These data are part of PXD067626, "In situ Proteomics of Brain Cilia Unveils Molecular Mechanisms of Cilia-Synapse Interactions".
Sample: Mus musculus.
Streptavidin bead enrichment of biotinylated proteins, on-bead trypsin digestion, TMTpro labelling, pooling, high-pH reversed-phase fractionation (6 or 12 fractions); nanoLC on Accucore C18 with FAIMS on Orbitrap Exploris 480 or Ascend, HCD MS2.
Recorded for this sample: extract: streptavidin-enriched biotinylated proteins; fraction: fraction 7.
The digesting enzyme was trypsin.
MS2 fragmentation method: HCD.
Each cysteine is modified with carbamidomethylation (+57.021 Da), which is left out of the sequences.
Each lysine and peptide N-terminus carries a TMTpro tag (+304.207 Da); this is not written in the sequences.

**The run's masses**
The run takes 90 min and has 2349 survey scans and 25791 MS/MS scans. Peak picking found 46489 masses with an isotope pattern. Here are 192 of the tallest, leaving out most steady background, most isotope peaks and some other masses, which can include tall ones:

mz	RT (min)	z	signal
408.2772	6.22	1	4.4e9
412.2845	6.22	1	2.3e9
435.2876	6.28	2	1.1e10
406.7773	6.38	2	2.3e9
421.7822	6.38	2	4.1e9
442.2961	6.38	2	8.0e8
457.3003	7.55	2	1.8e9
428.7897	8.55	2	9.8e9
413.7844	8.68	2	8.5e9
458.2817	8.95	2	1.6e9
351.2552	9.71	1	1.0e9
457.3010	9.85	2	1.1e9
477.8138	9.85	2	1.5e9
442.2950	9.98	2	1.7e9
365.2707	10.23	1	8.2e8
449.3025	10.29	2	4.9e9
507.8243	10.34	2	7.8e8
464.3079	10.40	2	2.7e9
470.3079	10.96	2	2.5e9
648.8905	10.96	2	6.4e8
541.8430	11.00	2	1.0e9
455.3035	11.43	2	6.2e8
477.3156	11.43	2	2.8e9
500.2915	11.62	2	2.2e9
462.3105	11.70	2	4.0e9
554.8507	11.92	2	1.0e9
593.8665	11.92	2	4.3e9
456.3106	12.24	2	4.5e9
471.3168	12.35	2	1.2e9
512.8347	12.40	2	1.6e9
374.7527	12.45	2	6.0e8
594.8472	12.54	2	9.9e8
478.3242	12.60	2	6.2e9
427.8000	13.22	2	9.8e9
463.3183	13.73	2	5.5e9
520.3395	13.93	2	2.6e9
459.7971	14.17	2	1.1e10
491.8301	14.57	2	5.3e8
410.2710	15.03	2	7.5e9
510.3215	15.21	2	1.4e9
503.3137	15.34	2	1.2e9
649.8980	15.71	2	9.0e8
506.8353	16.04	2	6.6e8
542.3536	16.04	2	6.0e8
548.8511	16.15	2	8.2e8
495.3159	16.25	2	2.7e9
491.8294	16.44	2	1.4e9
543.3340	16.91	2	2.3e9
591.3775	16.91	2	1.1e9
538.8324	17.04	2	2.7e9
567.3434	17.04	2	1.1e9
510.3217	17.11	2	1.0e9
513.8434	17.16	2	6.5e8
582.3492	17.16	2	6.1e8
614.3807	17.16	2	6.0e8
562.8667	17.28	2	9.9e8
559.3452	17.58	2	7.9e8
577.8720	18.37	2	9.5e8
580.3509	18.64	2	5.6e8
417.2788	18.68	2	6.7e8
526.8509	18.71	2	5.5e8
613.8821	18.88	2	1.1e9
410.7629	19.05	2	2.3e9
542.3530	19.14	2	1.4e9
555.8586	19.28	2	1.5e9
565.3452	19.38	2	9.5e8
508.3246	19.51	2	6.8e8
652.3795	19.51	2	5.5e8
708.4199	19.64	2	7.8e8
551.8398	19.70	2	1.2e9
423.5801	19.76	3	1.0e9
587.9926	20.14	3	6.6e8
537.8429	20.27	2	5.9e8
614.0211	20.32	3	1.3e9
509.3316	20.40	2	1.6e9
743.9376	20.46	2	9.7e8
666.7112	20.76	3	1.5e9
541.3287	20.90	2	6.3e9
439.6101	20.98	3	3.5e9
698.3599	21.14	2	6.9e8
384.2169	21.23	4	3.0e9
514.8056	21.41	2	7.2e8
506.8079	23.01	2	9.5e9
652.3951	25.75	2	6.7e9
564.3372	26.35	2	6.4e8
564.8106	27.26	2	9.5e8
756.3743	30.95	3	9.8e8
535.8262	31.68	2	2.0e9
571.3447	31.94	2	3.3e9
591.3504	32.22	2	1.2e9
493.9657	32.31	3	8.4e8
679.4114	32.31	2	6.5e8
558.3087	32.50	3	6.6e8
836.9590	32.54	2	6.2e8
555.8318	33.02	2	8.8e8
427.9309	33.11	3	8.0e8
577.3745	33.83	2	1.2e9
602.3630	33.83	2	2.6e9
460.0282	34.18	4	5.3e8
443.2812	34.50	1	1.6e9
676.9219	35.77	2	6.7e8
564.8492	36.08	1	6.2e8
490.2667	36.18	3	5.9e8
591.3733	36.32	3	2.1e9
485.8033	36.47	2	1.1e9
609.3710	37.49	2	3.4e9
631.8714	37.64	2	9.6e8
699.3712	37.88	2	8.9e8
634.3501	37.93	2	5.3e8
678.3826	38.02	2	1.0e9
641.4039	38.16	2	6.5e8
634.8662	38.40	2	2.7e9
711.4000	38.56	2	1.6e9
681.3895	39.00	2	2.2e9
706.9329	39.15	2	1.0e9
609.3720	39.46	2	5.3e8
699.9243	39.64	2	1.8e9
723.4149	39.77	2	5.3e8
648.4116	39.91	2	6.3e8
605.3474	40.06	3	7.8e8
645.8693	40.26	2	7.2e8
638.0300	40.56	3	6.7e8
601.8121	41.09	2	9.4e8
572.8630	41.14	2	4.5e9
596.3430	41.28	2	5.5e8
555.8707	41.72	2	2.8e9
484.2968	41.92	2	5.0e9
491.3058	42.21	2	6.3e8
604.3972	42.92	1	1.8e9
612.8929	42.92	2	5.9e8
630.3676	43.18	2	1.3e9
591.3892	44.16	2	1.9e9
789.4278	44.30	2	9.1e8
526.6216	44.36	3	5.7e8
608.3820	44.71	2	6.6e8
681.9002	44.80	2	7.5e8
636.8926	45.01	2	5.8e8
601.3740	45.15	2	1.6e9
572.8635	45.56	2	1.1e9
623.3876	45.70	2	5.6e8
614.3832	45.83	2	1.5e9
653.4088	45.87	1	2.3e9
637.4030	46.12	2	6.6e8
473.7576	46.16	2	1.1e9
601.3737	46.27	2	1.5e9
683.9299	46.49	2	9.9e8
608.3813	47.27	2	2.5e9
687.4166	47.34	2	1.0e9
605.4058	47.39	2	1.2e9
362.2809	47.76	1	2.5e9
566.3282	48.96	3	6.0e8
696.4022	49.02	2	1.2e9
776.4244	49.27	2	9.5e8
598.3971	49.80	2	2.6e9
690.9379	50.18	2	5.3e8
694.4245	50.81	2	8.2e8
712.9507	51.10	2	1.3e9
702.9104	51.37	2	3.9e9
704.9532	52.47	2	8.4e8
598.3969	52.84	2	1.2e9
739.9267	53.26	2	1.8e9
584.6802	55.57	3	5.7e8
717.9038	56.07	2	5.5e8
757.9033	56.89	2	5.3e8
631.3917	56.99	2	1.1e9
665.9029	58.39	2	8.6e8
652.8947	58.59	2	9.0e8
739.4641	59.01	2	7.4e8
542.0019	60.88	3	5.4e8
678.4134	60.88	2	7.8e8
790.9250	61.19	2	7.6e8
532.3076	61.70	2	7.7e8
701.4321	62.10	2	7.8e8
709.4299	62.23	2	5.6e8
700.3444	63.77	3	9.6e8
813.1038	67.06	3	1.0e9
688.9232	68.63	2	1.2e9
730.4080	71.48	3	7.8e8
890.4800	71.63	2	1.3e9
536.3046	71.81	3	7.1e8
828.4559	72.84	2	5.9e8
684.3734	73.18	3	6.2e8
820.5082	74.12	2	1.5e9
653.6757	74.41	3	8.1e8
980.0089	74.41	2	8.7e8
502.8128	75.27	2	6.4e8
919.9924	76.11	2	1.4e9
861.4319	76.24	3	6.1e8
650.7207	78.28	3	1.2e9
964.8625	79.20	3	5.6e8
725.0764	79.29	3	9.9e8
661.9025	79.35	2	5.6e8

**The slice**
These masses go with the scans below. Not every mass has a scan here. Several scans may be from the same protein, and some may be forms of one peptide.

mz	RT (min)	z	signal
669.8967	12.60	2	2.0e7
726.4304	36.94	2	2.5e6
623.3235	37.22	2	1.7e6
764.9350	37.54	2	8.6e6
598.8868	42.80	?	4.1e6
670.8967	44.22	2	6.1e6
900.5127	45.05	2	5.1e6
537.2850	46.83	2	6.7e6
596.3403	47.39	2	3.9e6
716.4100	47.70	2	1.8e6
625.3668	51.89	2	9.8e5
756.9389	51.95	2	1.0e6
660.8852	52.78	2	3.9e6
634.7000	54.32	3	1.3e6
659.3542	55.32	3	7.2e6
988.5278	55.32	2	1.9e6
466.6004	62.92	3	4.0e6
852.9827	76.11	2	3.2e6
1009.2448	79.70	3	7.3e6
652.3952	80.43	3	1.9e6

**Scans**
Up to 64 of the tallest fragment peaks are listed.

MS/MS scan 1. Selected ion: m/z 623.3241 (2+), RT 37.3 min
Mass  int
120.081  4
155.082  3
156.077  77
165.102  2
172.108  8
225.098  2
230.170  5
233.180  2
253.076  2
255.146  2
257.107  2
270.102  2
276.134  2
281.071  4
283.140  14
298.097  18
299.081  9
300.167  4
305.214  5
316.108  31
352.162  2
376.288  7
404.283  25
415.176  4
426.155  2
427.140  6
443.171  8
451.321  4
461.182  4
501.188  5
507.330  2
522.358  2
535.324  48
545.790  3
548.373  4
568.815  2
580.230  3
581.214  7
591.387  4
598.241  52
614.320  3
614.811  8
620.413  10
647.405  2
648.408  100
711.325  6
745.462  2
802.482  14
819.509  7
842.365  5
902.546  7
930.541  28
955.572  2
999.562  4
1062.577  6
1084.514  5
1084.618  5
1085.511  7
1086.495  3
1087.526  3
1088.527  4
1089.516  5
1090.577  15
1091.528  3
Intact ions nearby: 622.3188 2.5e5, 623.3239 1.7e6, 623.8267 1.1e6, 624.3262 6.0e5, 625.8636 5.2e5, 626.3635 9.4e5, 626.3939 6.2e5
Peak assignments:
int. PG 155.082
y1 156.077
int. PGQ 283.140
y2-18 298.097
whole tag 305.214
y2 316.108
a1 376.288
b1 404.283
y3-18 426.155
y3-17 427.140
int. PGQC 443.171
y4 501.188
a2 507.330
b2 535.324
y5-17 581.214
y5 598.241
parent-18^2 614.320
parent-17^2 614.811
a3 620.413
b3 648.408
y6 711.325
b4 745.462
b5 802.482
y7 842.365
a6 902.546
b6 930.541
a7 1062.577
b7 1090.577
Top hit: VMLPGQCH [high, 99%]

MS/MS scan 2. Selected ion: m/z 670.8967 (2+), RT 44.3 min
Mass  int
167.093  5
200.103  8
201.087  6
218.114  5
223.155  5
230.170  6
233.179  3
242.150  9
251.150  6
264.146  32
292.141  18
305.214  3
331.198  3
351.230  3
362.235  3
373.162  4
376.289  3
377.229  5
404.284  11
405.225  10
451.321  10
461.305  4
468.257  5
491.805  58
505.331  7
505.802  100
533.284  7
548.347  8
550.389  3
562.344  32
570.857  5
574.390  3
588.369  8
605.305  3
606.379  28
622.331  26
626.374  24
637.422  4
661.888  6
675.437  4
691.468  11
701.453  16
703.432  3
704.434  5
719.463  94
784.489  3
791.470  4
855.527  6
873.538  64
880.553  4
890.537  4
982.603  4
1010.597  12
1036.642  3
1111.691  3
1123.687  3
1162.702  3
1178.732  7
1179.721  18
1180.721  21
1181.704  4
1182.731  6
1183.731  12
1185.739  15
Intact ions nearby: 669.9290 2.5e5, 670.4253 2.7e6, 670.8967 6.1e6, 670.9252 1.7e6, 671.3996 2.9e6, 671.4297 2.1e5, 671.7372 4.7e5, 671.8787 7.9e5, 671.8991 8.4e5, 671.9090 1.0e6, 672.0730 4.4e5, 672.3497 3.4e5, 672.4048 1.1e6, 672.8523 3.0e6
Peak assignments:
y2-18 200.103
y2-17 201.087
y2 218.114
int. HI-28 223.155
int. IQ 242.150
int. HI 251.150
int. PGH 292.141
whole tag 305.214
y3 331.198
a1 376.289
b1 404.284
int. LPGH 405.225
y4 468.257
b2 505.331
b7^2 505.802
int. PGHIQ 533.284
b8^2 562.344
b3-18 588.369
y6-17 605.305
b3 606.379
y6 622.331
b9^2 626.374
parent-18^2 661.888
a4 691.468
b4-18 701.453
b4 719.463
b6-18 855.527
b6 873.538
a7 982.603
b7 1010.597
b8 1123.687
Top hit: VTTLPGHIQA [high, 99%]

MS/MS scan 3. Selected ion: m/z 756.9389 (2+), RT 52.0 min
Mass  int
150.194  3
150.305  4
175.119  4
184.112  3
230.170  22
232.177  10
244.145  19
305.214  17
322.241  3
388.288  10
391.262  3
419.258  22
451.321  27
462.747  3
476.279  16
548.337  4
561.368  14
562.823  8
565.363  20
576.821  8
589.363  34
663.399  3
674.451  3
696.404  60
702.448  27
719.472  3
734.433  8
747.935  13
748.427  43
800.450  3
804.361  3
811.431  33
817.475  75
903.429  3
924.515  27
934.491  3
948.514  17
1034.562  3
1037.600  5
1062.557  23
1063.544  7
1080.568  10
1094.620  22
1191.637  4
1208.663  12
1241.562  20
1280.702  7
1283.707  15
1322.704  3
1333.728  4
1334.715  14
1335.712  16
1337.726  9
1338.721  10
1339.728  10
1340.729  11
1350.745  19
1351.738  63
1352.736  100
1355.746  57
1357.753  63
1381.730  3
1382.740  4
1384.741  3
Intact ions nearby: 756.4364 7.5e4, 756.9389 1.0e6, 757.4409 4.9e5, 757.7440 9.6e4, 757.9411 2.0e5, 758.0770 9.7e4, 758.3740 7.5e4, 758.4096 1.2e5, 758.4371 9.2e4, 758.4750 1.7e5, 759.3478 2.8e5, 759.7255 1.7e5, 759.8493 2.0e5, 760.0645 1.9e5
Peak assignments:
whole tag 305.214
a1 391.262
b1 419.258
y1 451.321
b2 476.279
y2-17 548.337
a3 561.368
y2 565.363
b3 589.363
a4 674.451
y3 696.404
b4 702.448
parent-18^2 747.935
parent-17^2 748.427
b5-17 800.450
y4 811.431
b5 817.475
y5 924.515
b6 948.514
a7 1034.562
y6 1037.600
b7 1062.557
y7 1094.620
Top hit: NGLLDMNK [high, 99%]

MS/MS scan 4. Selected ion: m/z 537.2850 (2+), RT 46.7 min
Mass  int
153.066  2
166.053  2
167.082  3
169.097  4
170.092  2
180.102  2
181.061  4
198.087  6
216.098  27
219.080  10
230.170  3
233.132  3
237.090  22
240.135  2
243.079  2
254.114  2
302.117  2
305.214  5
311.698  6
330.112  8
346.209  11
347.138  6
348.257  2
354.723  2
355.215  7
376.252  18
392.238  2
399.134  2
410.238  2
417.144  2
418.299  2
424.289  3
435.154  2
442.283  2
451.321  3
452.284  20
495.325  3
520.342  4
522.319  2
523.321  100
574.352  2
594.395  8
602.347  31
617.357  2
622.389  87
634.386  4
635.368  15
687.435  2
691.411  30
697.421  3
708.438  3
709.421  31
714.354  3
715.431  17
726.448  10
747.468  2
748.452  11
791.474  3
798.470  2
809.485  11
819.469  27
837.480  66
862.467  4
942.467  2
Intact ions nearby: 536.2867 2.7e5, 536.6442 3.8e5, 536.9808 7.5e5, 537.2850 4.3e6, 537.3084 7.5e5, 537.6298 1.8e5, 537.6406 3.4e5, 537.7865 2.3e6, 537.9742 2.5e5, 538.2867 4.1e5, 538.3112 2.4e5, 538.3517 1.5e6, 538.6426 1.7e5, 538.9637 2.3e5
Peak assignments:
int. SQ-18 198.087
int. SQ 216.098
y2-18 219.080
y2 237.090
whole tag 305.214
y3-18 347.138
a1 424.289
y4-17 435.154
b1 452.284
a2 495.325
b2 523.321
a3 594.395
b3 622.389
b4-18 691.411
b4 709.421
a5 809.485
b5-18 819.469
b5 837.480
Top hit: FAVSQMS [fairly high, 95%]

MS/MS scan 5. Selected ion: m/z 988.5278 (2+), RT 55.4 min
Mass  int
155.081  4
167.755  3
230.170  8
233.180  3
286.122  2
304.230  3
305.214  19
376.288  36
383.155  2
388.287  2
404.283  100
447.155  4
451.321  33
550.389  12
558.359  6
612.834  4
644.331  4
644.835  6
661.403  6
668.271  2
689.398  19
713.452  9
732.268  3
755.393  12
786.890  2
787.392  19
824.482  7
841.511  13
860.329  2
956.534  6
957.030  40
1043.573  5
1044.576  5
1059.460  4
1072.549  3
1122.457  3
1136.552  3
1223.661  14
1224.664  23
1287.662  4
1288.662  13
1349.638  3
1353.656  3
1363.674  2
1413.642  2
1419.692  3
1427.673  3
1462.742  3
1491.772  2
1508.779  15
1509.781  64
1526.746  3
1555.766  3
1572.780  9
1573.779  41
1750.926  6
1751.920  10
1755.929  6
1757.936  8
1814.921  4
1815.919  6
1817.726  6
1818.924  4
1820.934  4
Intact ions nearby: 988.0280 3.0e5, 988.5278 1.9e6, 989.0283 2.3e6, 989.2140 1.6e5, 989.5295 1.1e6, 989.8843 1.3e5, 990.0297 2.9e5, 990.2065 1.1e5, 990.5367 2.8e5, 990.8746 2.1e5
Peak assignments:
int. PGM 286.122
whole tag 305.214
a1 376.288
b1 404.283
int. PM(+15.99)SD 447.155
y1 451.321
y2 550.389
b3 558.359
y8^2 644.331
a4 661.403
b4 689.398
y3 713.452
y11^2 786.890
y4-17 824.482
y4 841.511
y5 956.534
y6 1043.573
y6 13C 1044.576
y8-64 1223.661
y8 1287.662
y11-64 1508.779
y11 1572.780
Top hit: VPGMPM(+15.99)SDQYVK [high, 99%]

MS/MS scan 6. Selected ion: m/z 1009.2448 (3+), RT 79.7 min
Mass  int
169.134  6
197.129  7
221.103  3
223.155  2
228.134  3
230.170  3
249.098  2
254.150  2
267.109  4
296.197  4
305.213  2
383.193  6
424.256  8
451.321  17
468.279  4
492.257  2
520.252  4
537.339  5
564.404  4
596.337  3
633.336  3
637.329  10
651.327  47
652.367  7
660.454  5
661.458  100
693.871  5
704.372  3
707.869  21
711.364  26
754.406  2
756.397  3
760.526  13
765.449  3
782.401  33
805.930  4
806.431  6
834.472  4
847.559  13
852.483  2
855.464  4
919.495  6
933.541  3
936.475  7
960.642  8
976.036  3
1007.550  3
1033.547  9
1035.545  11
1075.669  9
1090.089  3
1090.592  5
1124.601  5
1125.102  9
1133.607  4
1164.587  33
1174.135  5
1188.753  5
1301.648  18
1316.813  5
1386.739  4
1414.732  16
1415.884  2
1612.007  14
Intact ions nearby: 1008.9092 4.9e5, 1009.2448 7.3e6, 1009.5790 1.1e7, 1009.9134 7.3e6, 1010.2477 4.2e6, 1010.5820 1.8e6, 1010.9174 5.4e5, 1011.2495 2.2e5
Peak assignments:
int. PV-28 169.134
int. PV 197.129
int. VQ 228.134
int. EH-18 249.098
int. PGV 254.150
int. EH 267.109
int. PVV 296.197
whole tag 305.213
int. PGVE 383.193
int. PVVQ 424.256
y1 451.321
b1 468.279
int. PGVEH 520.252
int. PVVQI 537.339
y2 564.404
b2 596.337
int. PGVEHI 633.336
b9^2 651.327
int. PVVQID 652.367
y3 661.458
b10^2 707.869
b3 711.364
a4 754.406
b11^2 756.397
y4 760.526
b4 782.401
b12^2 805.930
b12^2 13C 806.431
y5 847.559
b13^2 855.464
b14^2 919.495
b6 936.475
y6 960.642
b15^2 976.036
a7 1007.550
b16^2 1033.547
b7 1035.545
y7 1075.669
b17^2 1090.089
b17^2 13C 1090.592
b18-18^2 1124.601
b18-17^2 1125.102
b18^2 1133.607
b8 1164.587
b19-18^2 1174.135
y8 1188.753
b9 1301.648
y9 1316.813
a10 1386.739
b10 1414.732
y10 1415.884
y12 1612.007
Top hit: YQDAPGVEHIPVVQIDLSVPLK [high, 99%]

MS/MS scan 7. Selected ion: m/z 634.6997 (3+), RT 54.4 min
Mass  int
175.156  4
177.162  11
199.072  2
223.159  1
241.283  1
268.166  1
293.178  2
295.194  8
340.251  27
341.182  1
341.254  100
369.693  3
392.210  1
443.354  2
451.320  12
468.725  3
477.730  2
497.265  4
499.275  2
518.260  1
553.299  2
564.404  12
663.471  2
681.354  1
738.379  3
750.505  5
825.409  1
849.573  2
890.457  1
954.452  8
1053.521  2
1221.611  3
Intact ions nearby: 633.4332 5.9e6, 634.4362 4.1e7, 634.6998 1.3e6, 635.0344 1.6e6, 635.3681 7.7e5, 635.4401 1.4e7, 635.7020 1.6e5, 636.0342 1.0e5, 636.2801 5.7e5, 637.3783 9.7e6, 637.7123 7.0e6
Peak assignments:
y1 451.320
b2 553.299
y2 564.404
y3 663.471
b3 681.354
b4 738.379
y4 750.505
b5 825.409
y5 849.573
b6-64 890.457
b6 954.452
b7 1053.521
b9-18 1221.611
Top hit: TM(+15.99)QGSEVVSVLK [high, 99%]

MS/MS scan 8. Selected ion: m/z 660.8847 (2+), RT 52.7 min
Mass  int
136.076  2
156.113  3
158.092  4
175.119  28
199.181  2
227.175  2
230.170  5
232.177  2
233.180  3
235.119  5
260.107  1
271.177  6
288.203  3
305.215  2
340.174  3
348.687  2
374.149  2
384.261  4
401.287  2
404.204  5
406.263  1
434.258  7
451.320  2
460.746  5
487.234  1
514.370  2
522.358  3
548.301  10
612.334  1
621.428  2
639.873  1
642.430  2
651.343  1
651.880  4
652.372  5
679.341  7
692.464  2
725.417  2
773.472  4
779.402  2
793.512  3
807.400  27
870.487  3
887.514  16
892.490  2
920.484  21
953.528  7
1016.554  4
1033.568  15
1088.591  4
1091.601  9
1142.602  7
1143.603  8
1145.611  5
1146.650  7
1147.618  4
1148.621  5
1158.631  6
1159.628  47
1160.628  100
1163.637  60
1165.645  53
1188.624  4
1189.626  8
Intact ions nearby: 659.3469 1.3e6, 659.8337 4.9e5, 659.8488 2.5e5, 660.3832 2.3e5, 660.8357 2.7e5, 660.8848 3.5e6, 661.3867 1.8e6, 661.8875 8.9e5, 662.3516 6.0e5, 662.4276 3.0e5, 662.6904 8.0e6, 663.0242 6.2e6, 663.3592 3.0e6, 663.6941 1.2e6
Peak assignments:
y1-17 158.092
y1 175.119
y2-17 271.177
y2 288.203
whole tag 305.215
int. NMQ 374.149
y3-17 384.261
y3 401.287
a1 406.263
b1 434.258
int. NMQI 487.234
y4 514.370
b2 548.301
y5 642.430
a3 651.343
parent-18^2 651.880
parent-17^2 652.372
b3 679.341
y6 773.472
a4 779.402
b4 807.400
y7-17 870.487
y7 887.514
a5 892.490
b5 920.484
b6 1033.568
b7 1146.650
Top hit: ENMQILLR [high, 99%]

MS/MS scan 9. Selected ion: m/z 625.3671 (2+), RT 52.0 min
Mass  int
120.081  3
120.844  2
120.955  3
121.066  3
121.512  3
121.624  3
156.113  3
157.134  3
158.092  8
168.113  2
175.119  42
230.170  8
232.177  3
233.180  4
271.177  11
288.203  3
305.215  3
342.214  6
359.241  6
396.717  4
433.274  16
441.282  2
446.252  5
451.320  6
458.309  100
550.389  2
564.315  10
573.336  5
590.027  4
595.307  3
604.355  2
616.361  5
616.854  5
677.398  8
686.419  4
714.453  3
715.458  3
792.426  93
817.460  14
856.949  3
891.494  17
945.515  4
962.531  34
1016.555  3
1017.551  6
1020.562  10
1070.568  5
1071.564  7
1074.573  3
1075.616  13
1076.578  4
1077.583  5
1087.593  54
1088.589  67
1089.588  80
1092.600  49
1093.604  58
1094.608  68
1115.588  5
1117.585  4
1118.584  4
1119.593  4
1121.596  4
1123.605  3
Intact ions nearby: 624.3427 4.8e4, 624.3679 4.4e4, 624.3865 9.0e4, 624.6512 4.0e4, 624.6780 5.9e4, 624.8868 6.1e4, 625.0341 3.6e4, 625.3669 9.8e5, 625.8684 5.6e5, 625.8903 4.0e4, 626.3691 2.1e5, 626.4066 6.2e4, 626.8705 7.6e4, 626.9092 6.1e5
Peak assignments:
y1-17 158.092
y1 175.119
y2-17 271.177
y2 288.203
whole tag 305.215
y3-17 342.214
y3 359.241
b1 433.274
y4-17 441.282
y4 458.309
b2 564.315
y5 573.336
parent-18^2 616.361
parent-17^2 616.854
b3 677.398
y6 686.419
b4 792.426
y7 817.460
b5 891.494
b6 962.531
b7 1075.616
Top hit: QMLDVAIR [high, 99%]

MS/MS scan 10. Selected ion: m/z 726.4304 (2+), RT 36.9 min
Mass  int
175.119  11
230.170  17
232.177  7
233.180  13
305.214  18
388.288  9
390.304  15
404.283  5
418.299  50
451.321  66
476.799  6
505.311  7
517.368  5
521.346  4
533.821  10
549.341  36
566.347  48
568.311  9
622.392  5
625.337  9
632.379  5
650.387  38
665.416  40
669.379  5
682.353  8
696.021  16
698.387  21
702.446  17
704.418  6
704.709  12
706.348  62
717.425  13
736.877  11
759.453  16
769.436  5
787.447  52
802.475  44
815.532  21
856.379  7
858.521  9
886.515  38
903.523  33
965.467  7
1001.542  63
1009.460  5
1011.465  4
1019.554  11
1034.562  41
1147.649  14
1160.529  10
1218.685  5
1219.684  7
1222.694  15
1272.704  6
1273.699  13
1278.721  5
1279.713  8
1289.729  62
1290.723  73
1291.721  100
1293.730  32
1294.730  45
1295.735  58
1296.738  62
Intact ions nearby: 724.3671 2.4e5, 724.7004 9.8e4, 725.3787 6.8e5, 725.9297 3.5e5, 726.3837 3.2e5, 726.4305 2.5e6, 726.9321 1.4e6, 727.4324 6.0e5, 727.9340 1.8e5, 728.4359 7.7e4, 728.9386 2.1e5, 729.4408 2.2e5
Peak assignments:
whole tag 305.214
a1 390.304
b1 418.299
y1 451.321
a2 521.346
b2 549.341
y2 566.347
a3 622.392
b3-18 632.379
b3 650.387
y3 665.416
parent-18^2 717.425
a4 759.453
b4-18 769.436
b4 787.447
y4 802.475
a5 858.521
b5 886.515
y5 903.523
b6 1001.542
y6 1034.562
Top hit: LMTHVDK [high, 99%]

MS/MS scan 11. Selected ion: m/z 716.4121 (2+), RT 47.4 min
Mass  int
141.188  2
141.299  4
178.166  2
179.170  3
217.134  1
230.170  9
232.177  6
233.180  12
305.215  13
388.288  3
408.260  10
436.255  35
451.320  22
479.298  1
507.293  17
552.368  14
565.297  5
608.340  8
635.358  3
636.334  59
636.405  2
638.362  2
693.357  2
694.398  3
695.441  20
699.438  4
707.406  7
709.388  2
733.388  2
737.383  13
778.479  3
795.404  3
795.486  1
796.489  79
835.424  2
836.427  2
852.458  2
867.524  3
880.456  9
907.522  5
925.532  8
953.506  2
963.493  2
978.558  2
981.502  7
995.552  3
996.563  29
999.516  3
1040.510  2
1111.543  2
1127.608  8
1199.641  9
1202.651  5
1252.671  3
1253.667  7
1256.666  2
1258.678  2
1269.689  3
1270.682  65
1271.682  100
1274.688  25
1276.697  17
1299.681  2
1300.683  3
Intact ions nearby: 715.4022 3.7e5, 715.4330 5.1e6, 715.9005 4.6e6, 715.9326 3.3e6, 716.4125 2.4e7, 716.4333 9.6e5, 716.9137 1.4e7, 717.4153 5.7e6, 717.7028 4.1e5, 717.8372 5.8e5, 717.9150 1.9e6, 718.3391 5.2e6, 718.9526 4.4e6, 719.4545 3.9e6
Peak assignments:
whole tag 305.215
a1 408.260
b1 436.255
y1 451.320
a2 479.298
b2 507.293
y2 552.368
a3 608.340
b3 636.334
y3 699.438
parent-18^2 707.406
b4 733.388
y4-18 778.479
y4 796.489
a5 852.458
b5 880.456
y5-18 907.522
y5 925.532
a6 953.506
b6-18 963.493
y6-18 978.558
b6 981.502
y6 996.563
Top hit: MAEPFTK [high, 98%]

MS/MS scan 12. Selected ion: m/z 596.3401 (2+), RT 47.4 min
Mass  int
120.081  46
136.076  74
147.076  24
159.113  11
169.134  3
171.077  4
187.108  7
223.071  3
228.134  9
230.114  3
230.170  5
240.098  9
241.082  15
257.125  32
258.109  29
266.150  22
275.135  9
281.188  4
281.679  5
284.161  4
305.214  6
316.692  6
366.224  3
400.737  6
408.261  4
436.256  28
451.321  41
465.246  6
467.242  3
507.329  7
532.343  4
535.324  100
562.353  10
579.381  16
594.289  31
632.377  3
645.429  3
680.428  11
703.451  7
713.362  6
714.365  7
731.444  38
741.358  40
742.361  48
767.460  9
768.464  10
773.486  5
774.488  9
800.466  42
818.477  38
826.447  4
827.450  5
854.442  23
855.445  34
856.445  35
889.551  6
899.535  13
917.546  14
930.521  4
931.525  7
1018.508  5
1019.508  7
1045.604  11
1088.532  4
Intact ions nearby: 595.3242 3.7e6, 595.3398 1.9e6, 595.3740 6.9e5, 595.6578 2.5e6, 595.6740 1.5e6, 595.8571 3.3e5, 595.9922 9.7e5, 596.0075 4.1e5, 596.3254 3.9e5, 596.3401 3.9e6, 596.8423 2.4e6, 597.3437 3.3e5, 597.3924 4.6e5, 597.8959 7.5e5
Peak assignments:
y1 147.076
y2-18 257.125
y2-17 258.109
int. PVS-18 266.150
y2 275.135
int. PVS 284.161
whole tag 305.214
a1 408.261
b1 436.256
a2 507.329
b2 535.324
b3 632.377
a4 703.451
b4 731.444
b5-18 800.466
b5 818.477
a6 889.551
b6-18 899.535
b6 917.546
b7 1045.604
Top hit: MVPVSVQQ [high, 99%]

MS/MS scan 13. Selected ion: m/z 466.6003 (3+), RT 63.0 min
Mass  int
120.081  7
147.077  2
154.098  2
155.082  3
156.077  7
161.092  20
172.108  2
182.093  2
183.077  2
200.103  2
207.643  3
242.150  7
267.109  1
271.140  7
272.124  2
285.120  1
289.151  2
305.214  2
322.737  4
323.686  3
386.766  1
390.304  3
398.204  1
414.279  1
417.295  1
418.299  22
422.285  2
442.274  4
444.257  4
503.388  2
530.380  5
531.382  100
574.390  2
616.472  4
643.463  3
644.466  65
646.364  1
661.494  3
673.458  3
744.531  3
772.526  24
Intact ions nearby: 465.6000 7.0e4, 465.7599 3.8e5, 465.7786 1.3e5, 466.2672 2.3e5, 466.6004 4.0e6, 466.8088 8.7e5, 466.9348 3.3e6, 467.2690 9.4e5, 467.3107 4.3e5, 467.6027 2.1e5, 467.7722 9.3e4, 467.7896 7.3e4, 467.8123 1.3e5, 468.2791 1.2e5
Peak assignments:
imm(F) 120.081
y1 156.077
y2-18 267.109
y2 285.120
whole tag 305.214
b3^2 323.686
y3 398.204
a1 414.279
b1 442.274
b5^2 444.257
b3 646.364
Top hit: HFGLQILEH [fairly high, 85%]; alternatively other [very low, 15%]

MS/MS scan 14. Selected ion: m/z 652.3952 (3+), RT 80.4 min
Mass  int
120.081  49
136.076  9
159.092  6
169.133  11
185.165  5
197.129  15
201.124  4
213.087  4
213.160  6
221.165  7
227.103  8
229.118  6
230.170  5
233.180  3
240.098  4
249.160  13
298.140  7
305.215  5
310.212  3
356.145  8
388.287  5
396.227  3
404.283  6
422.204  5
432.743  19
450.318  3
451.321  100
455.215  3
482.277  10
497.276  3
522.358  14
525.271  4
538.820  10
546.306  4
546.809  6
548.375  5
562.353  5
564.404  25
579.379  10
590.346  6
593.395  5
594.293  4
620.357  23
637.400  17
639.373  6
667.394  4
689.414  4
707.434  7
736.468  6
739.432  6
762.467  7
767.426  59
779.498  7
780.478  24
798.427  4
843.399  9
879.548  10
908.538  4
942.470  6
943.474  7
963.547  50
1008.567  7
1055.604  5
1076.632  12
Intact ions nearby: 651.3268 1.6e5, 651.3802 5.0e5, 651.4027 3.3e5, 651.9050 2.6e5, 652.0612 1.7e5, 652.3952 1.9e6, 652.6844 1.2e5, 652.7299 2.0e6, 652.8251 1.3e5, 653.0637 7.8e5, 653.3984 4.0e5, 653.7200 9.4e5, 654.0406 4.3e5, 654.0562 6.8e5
Peak assignments:
imm(F) 120.081
int. PV-28 169.133
int. VI-28 185.165
int. PV 197.129
int. SL 201.124
int. VI 213.160
int. VE 229.118
whole tag 305.215
int. PVI 310.212
b1 404.283
y1 451.321
y2 564.404
b3 620.357
a4 739.432
y4-18 762.467
b4 767.426
y4 780.478
y5 879.548
b6 963.547
b7 1076.632
Top hit: VSEFPVIVESLK [high, 99%]

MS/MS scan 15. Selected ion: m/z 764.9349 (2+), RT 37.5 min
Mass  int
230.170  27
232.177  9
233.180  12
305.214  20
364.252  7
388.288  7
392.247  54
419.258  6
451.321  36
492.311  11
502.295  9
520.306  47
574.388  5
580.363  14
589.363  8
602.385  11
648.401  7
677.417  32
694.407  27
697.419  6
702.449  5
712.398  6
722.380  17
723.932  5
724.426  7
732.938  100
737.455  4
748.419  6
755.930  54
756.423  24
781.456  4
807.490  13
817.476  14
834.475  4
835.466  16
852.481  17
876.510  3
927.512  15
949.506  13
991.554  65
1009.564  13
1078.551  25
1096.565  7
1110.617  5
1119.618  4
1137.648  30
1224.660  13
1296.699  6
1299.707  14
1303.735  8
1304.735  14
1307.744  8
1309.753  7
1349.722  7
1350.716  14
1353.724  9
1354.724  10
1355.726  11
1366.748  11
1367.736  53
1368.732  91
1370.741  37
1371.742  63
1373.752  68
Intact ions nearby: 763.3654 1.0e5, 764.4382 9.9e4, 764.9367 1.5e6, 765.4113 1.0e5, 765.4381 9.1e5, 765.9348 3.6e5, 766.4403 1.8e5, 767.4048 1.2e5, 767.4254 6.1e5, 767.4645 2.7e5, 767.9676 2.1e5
Relative to scan 3, this peptide measures about 15.99 Da heavier. The peaks in common include scan 3's b1, b3, b4, b5 and y1. Shifted by that mass: that scan's b7 to 1078.551, y3 to 712.398, y7 to 1110.617.
Peak assignments:
whole tag 305.214
b1 419.258
y1 451.321
b3 589.363
y3-64 648.401
b4 702.449
y3 712.398
parent-64^2 732.938
parent-18^2 755.930
parent-17^2 756.423
b5 817.476
y5-64 876.510
b7 1078.551
y7 1110.617
Top hit: NGLLDM(+15.99)NK [medium, 75%]; alternatively other [very low, 25%]

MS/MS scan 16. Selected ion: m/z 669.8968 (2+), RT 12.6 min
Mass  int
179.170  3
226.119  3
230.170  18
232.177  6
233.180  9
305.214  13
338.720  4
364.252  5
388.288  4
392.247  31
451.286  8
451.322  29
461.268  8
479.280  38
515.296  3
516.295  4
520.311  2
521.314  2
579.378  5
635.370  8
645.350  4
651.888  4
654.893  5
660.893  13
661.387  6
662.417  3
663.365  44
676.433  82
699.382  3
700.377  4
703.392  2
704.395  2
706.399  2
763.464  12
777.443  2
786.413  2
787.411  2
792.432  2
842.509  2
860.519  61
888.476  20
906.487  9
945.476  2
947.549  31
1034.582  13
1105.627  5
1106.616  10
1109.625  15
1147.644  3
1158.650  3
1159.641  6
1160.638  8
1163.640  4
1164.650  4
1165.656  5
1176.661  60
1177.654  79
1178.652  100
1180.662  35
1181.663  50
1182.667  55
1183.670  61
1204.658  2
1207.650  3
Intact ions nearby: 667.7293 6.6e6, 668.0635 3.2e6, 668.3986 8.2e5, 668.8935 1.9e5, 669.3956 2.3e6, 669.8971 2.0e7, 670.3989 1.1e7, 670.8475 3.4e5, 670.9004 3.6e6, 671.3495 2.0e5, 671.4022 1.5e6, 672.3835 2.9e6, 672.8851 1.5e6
Peak assignments:
whole tag 305.214
a1 364.252
b1 392.247
a2 451.286
y1 451.322
b2-18 461.268
b2 479.280
y2 579.378
a4 635.370
b4-18 645.350
parent-18^2 660.893
parent-17^2 661.387
b4 663.365
y3 676.433
y4 763.464
y5-18 842.509
y5 860.519
b6 888.476
y6 947.549
Top hit: SSPSPQK [high, 98%]

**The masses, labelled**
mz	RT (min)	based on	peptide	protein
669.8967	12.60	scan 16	SSPSPQK	Ap3d1
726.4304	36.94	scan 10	LMTHVDK	Ap3d1
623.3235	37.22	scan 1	VMLPGQCH	Eri3
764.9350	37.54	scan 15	NGLLDM(+15.99)NK (uncertain)	Eri3, if the peptide is right
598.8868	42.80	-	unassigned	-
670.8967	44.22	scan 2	VTTLPGHIQA	Ap3d1
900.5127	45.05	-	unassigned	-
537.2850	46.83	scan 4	FAVSQMS	Ap3d1
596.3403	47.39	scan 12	MVPVSVQQ	Pdcd6ip
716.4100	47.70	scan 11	MAEPFTK	Xpo5
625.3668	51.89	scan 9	QMLDVAIR	Ap3d1
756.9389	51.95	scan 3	NGLLDMNK	Eri3
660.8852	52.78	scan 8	ENMQILLR	Ric8b
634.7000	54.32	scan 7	TM(+15.99)QGSEVVSVLK	Pdcd6ip
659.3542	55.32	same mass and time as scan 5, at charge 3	VPGMPM(+15.99)SDQYVK	Ap3d1
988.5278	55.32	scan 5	VPGMPM(+15.99)SDQYVK	Ap3d1
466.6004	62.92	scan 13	HFGLQILEH	Xpo5
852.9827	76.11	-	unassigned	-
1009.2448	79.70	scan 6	YQDAPGVEHIPVVQIDLSVPLK	Ap3d1
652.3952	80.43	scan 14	VSEFPVIVESLK	Ric8b

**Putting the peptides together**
- Scans 1 and 3: 2 peptides of ERI1 exoribonuclease 3 (Eri3, Q8C460). These scans cover residues 252-259 and 289-296 of its 337 residues. Scan 15 may belong here too.
- Scans 2, 4, 5, 6, 9, 10 and 16: 7 peptides of AP-3 complex subunit delta-1 (Ap3d1, O54774). These scans cover residues 380-386, 440-447, 454-460, 511-520, 685-691 and 693-726 of its 1199 residues.
- Scans 7 and 12: 2 peptides of Programmed cell death 6-interacting protein (Pdcd6ip, Q9WU78). These scans cover residues 358-365 and 542-553 of its 869 residues.
- Scans 8 and 14: 2 peptides of Chaperone Ric-8B (Ric8b, Q80XE1). These scans cover residues 87-94 and 108-119 of its 520 residues.
- Scans 11 and 13: 2 peptides of Exportin-5 (Xpo5, Q924C1). These scans cover residues 65-73 and 795-801 of its 1204 residues.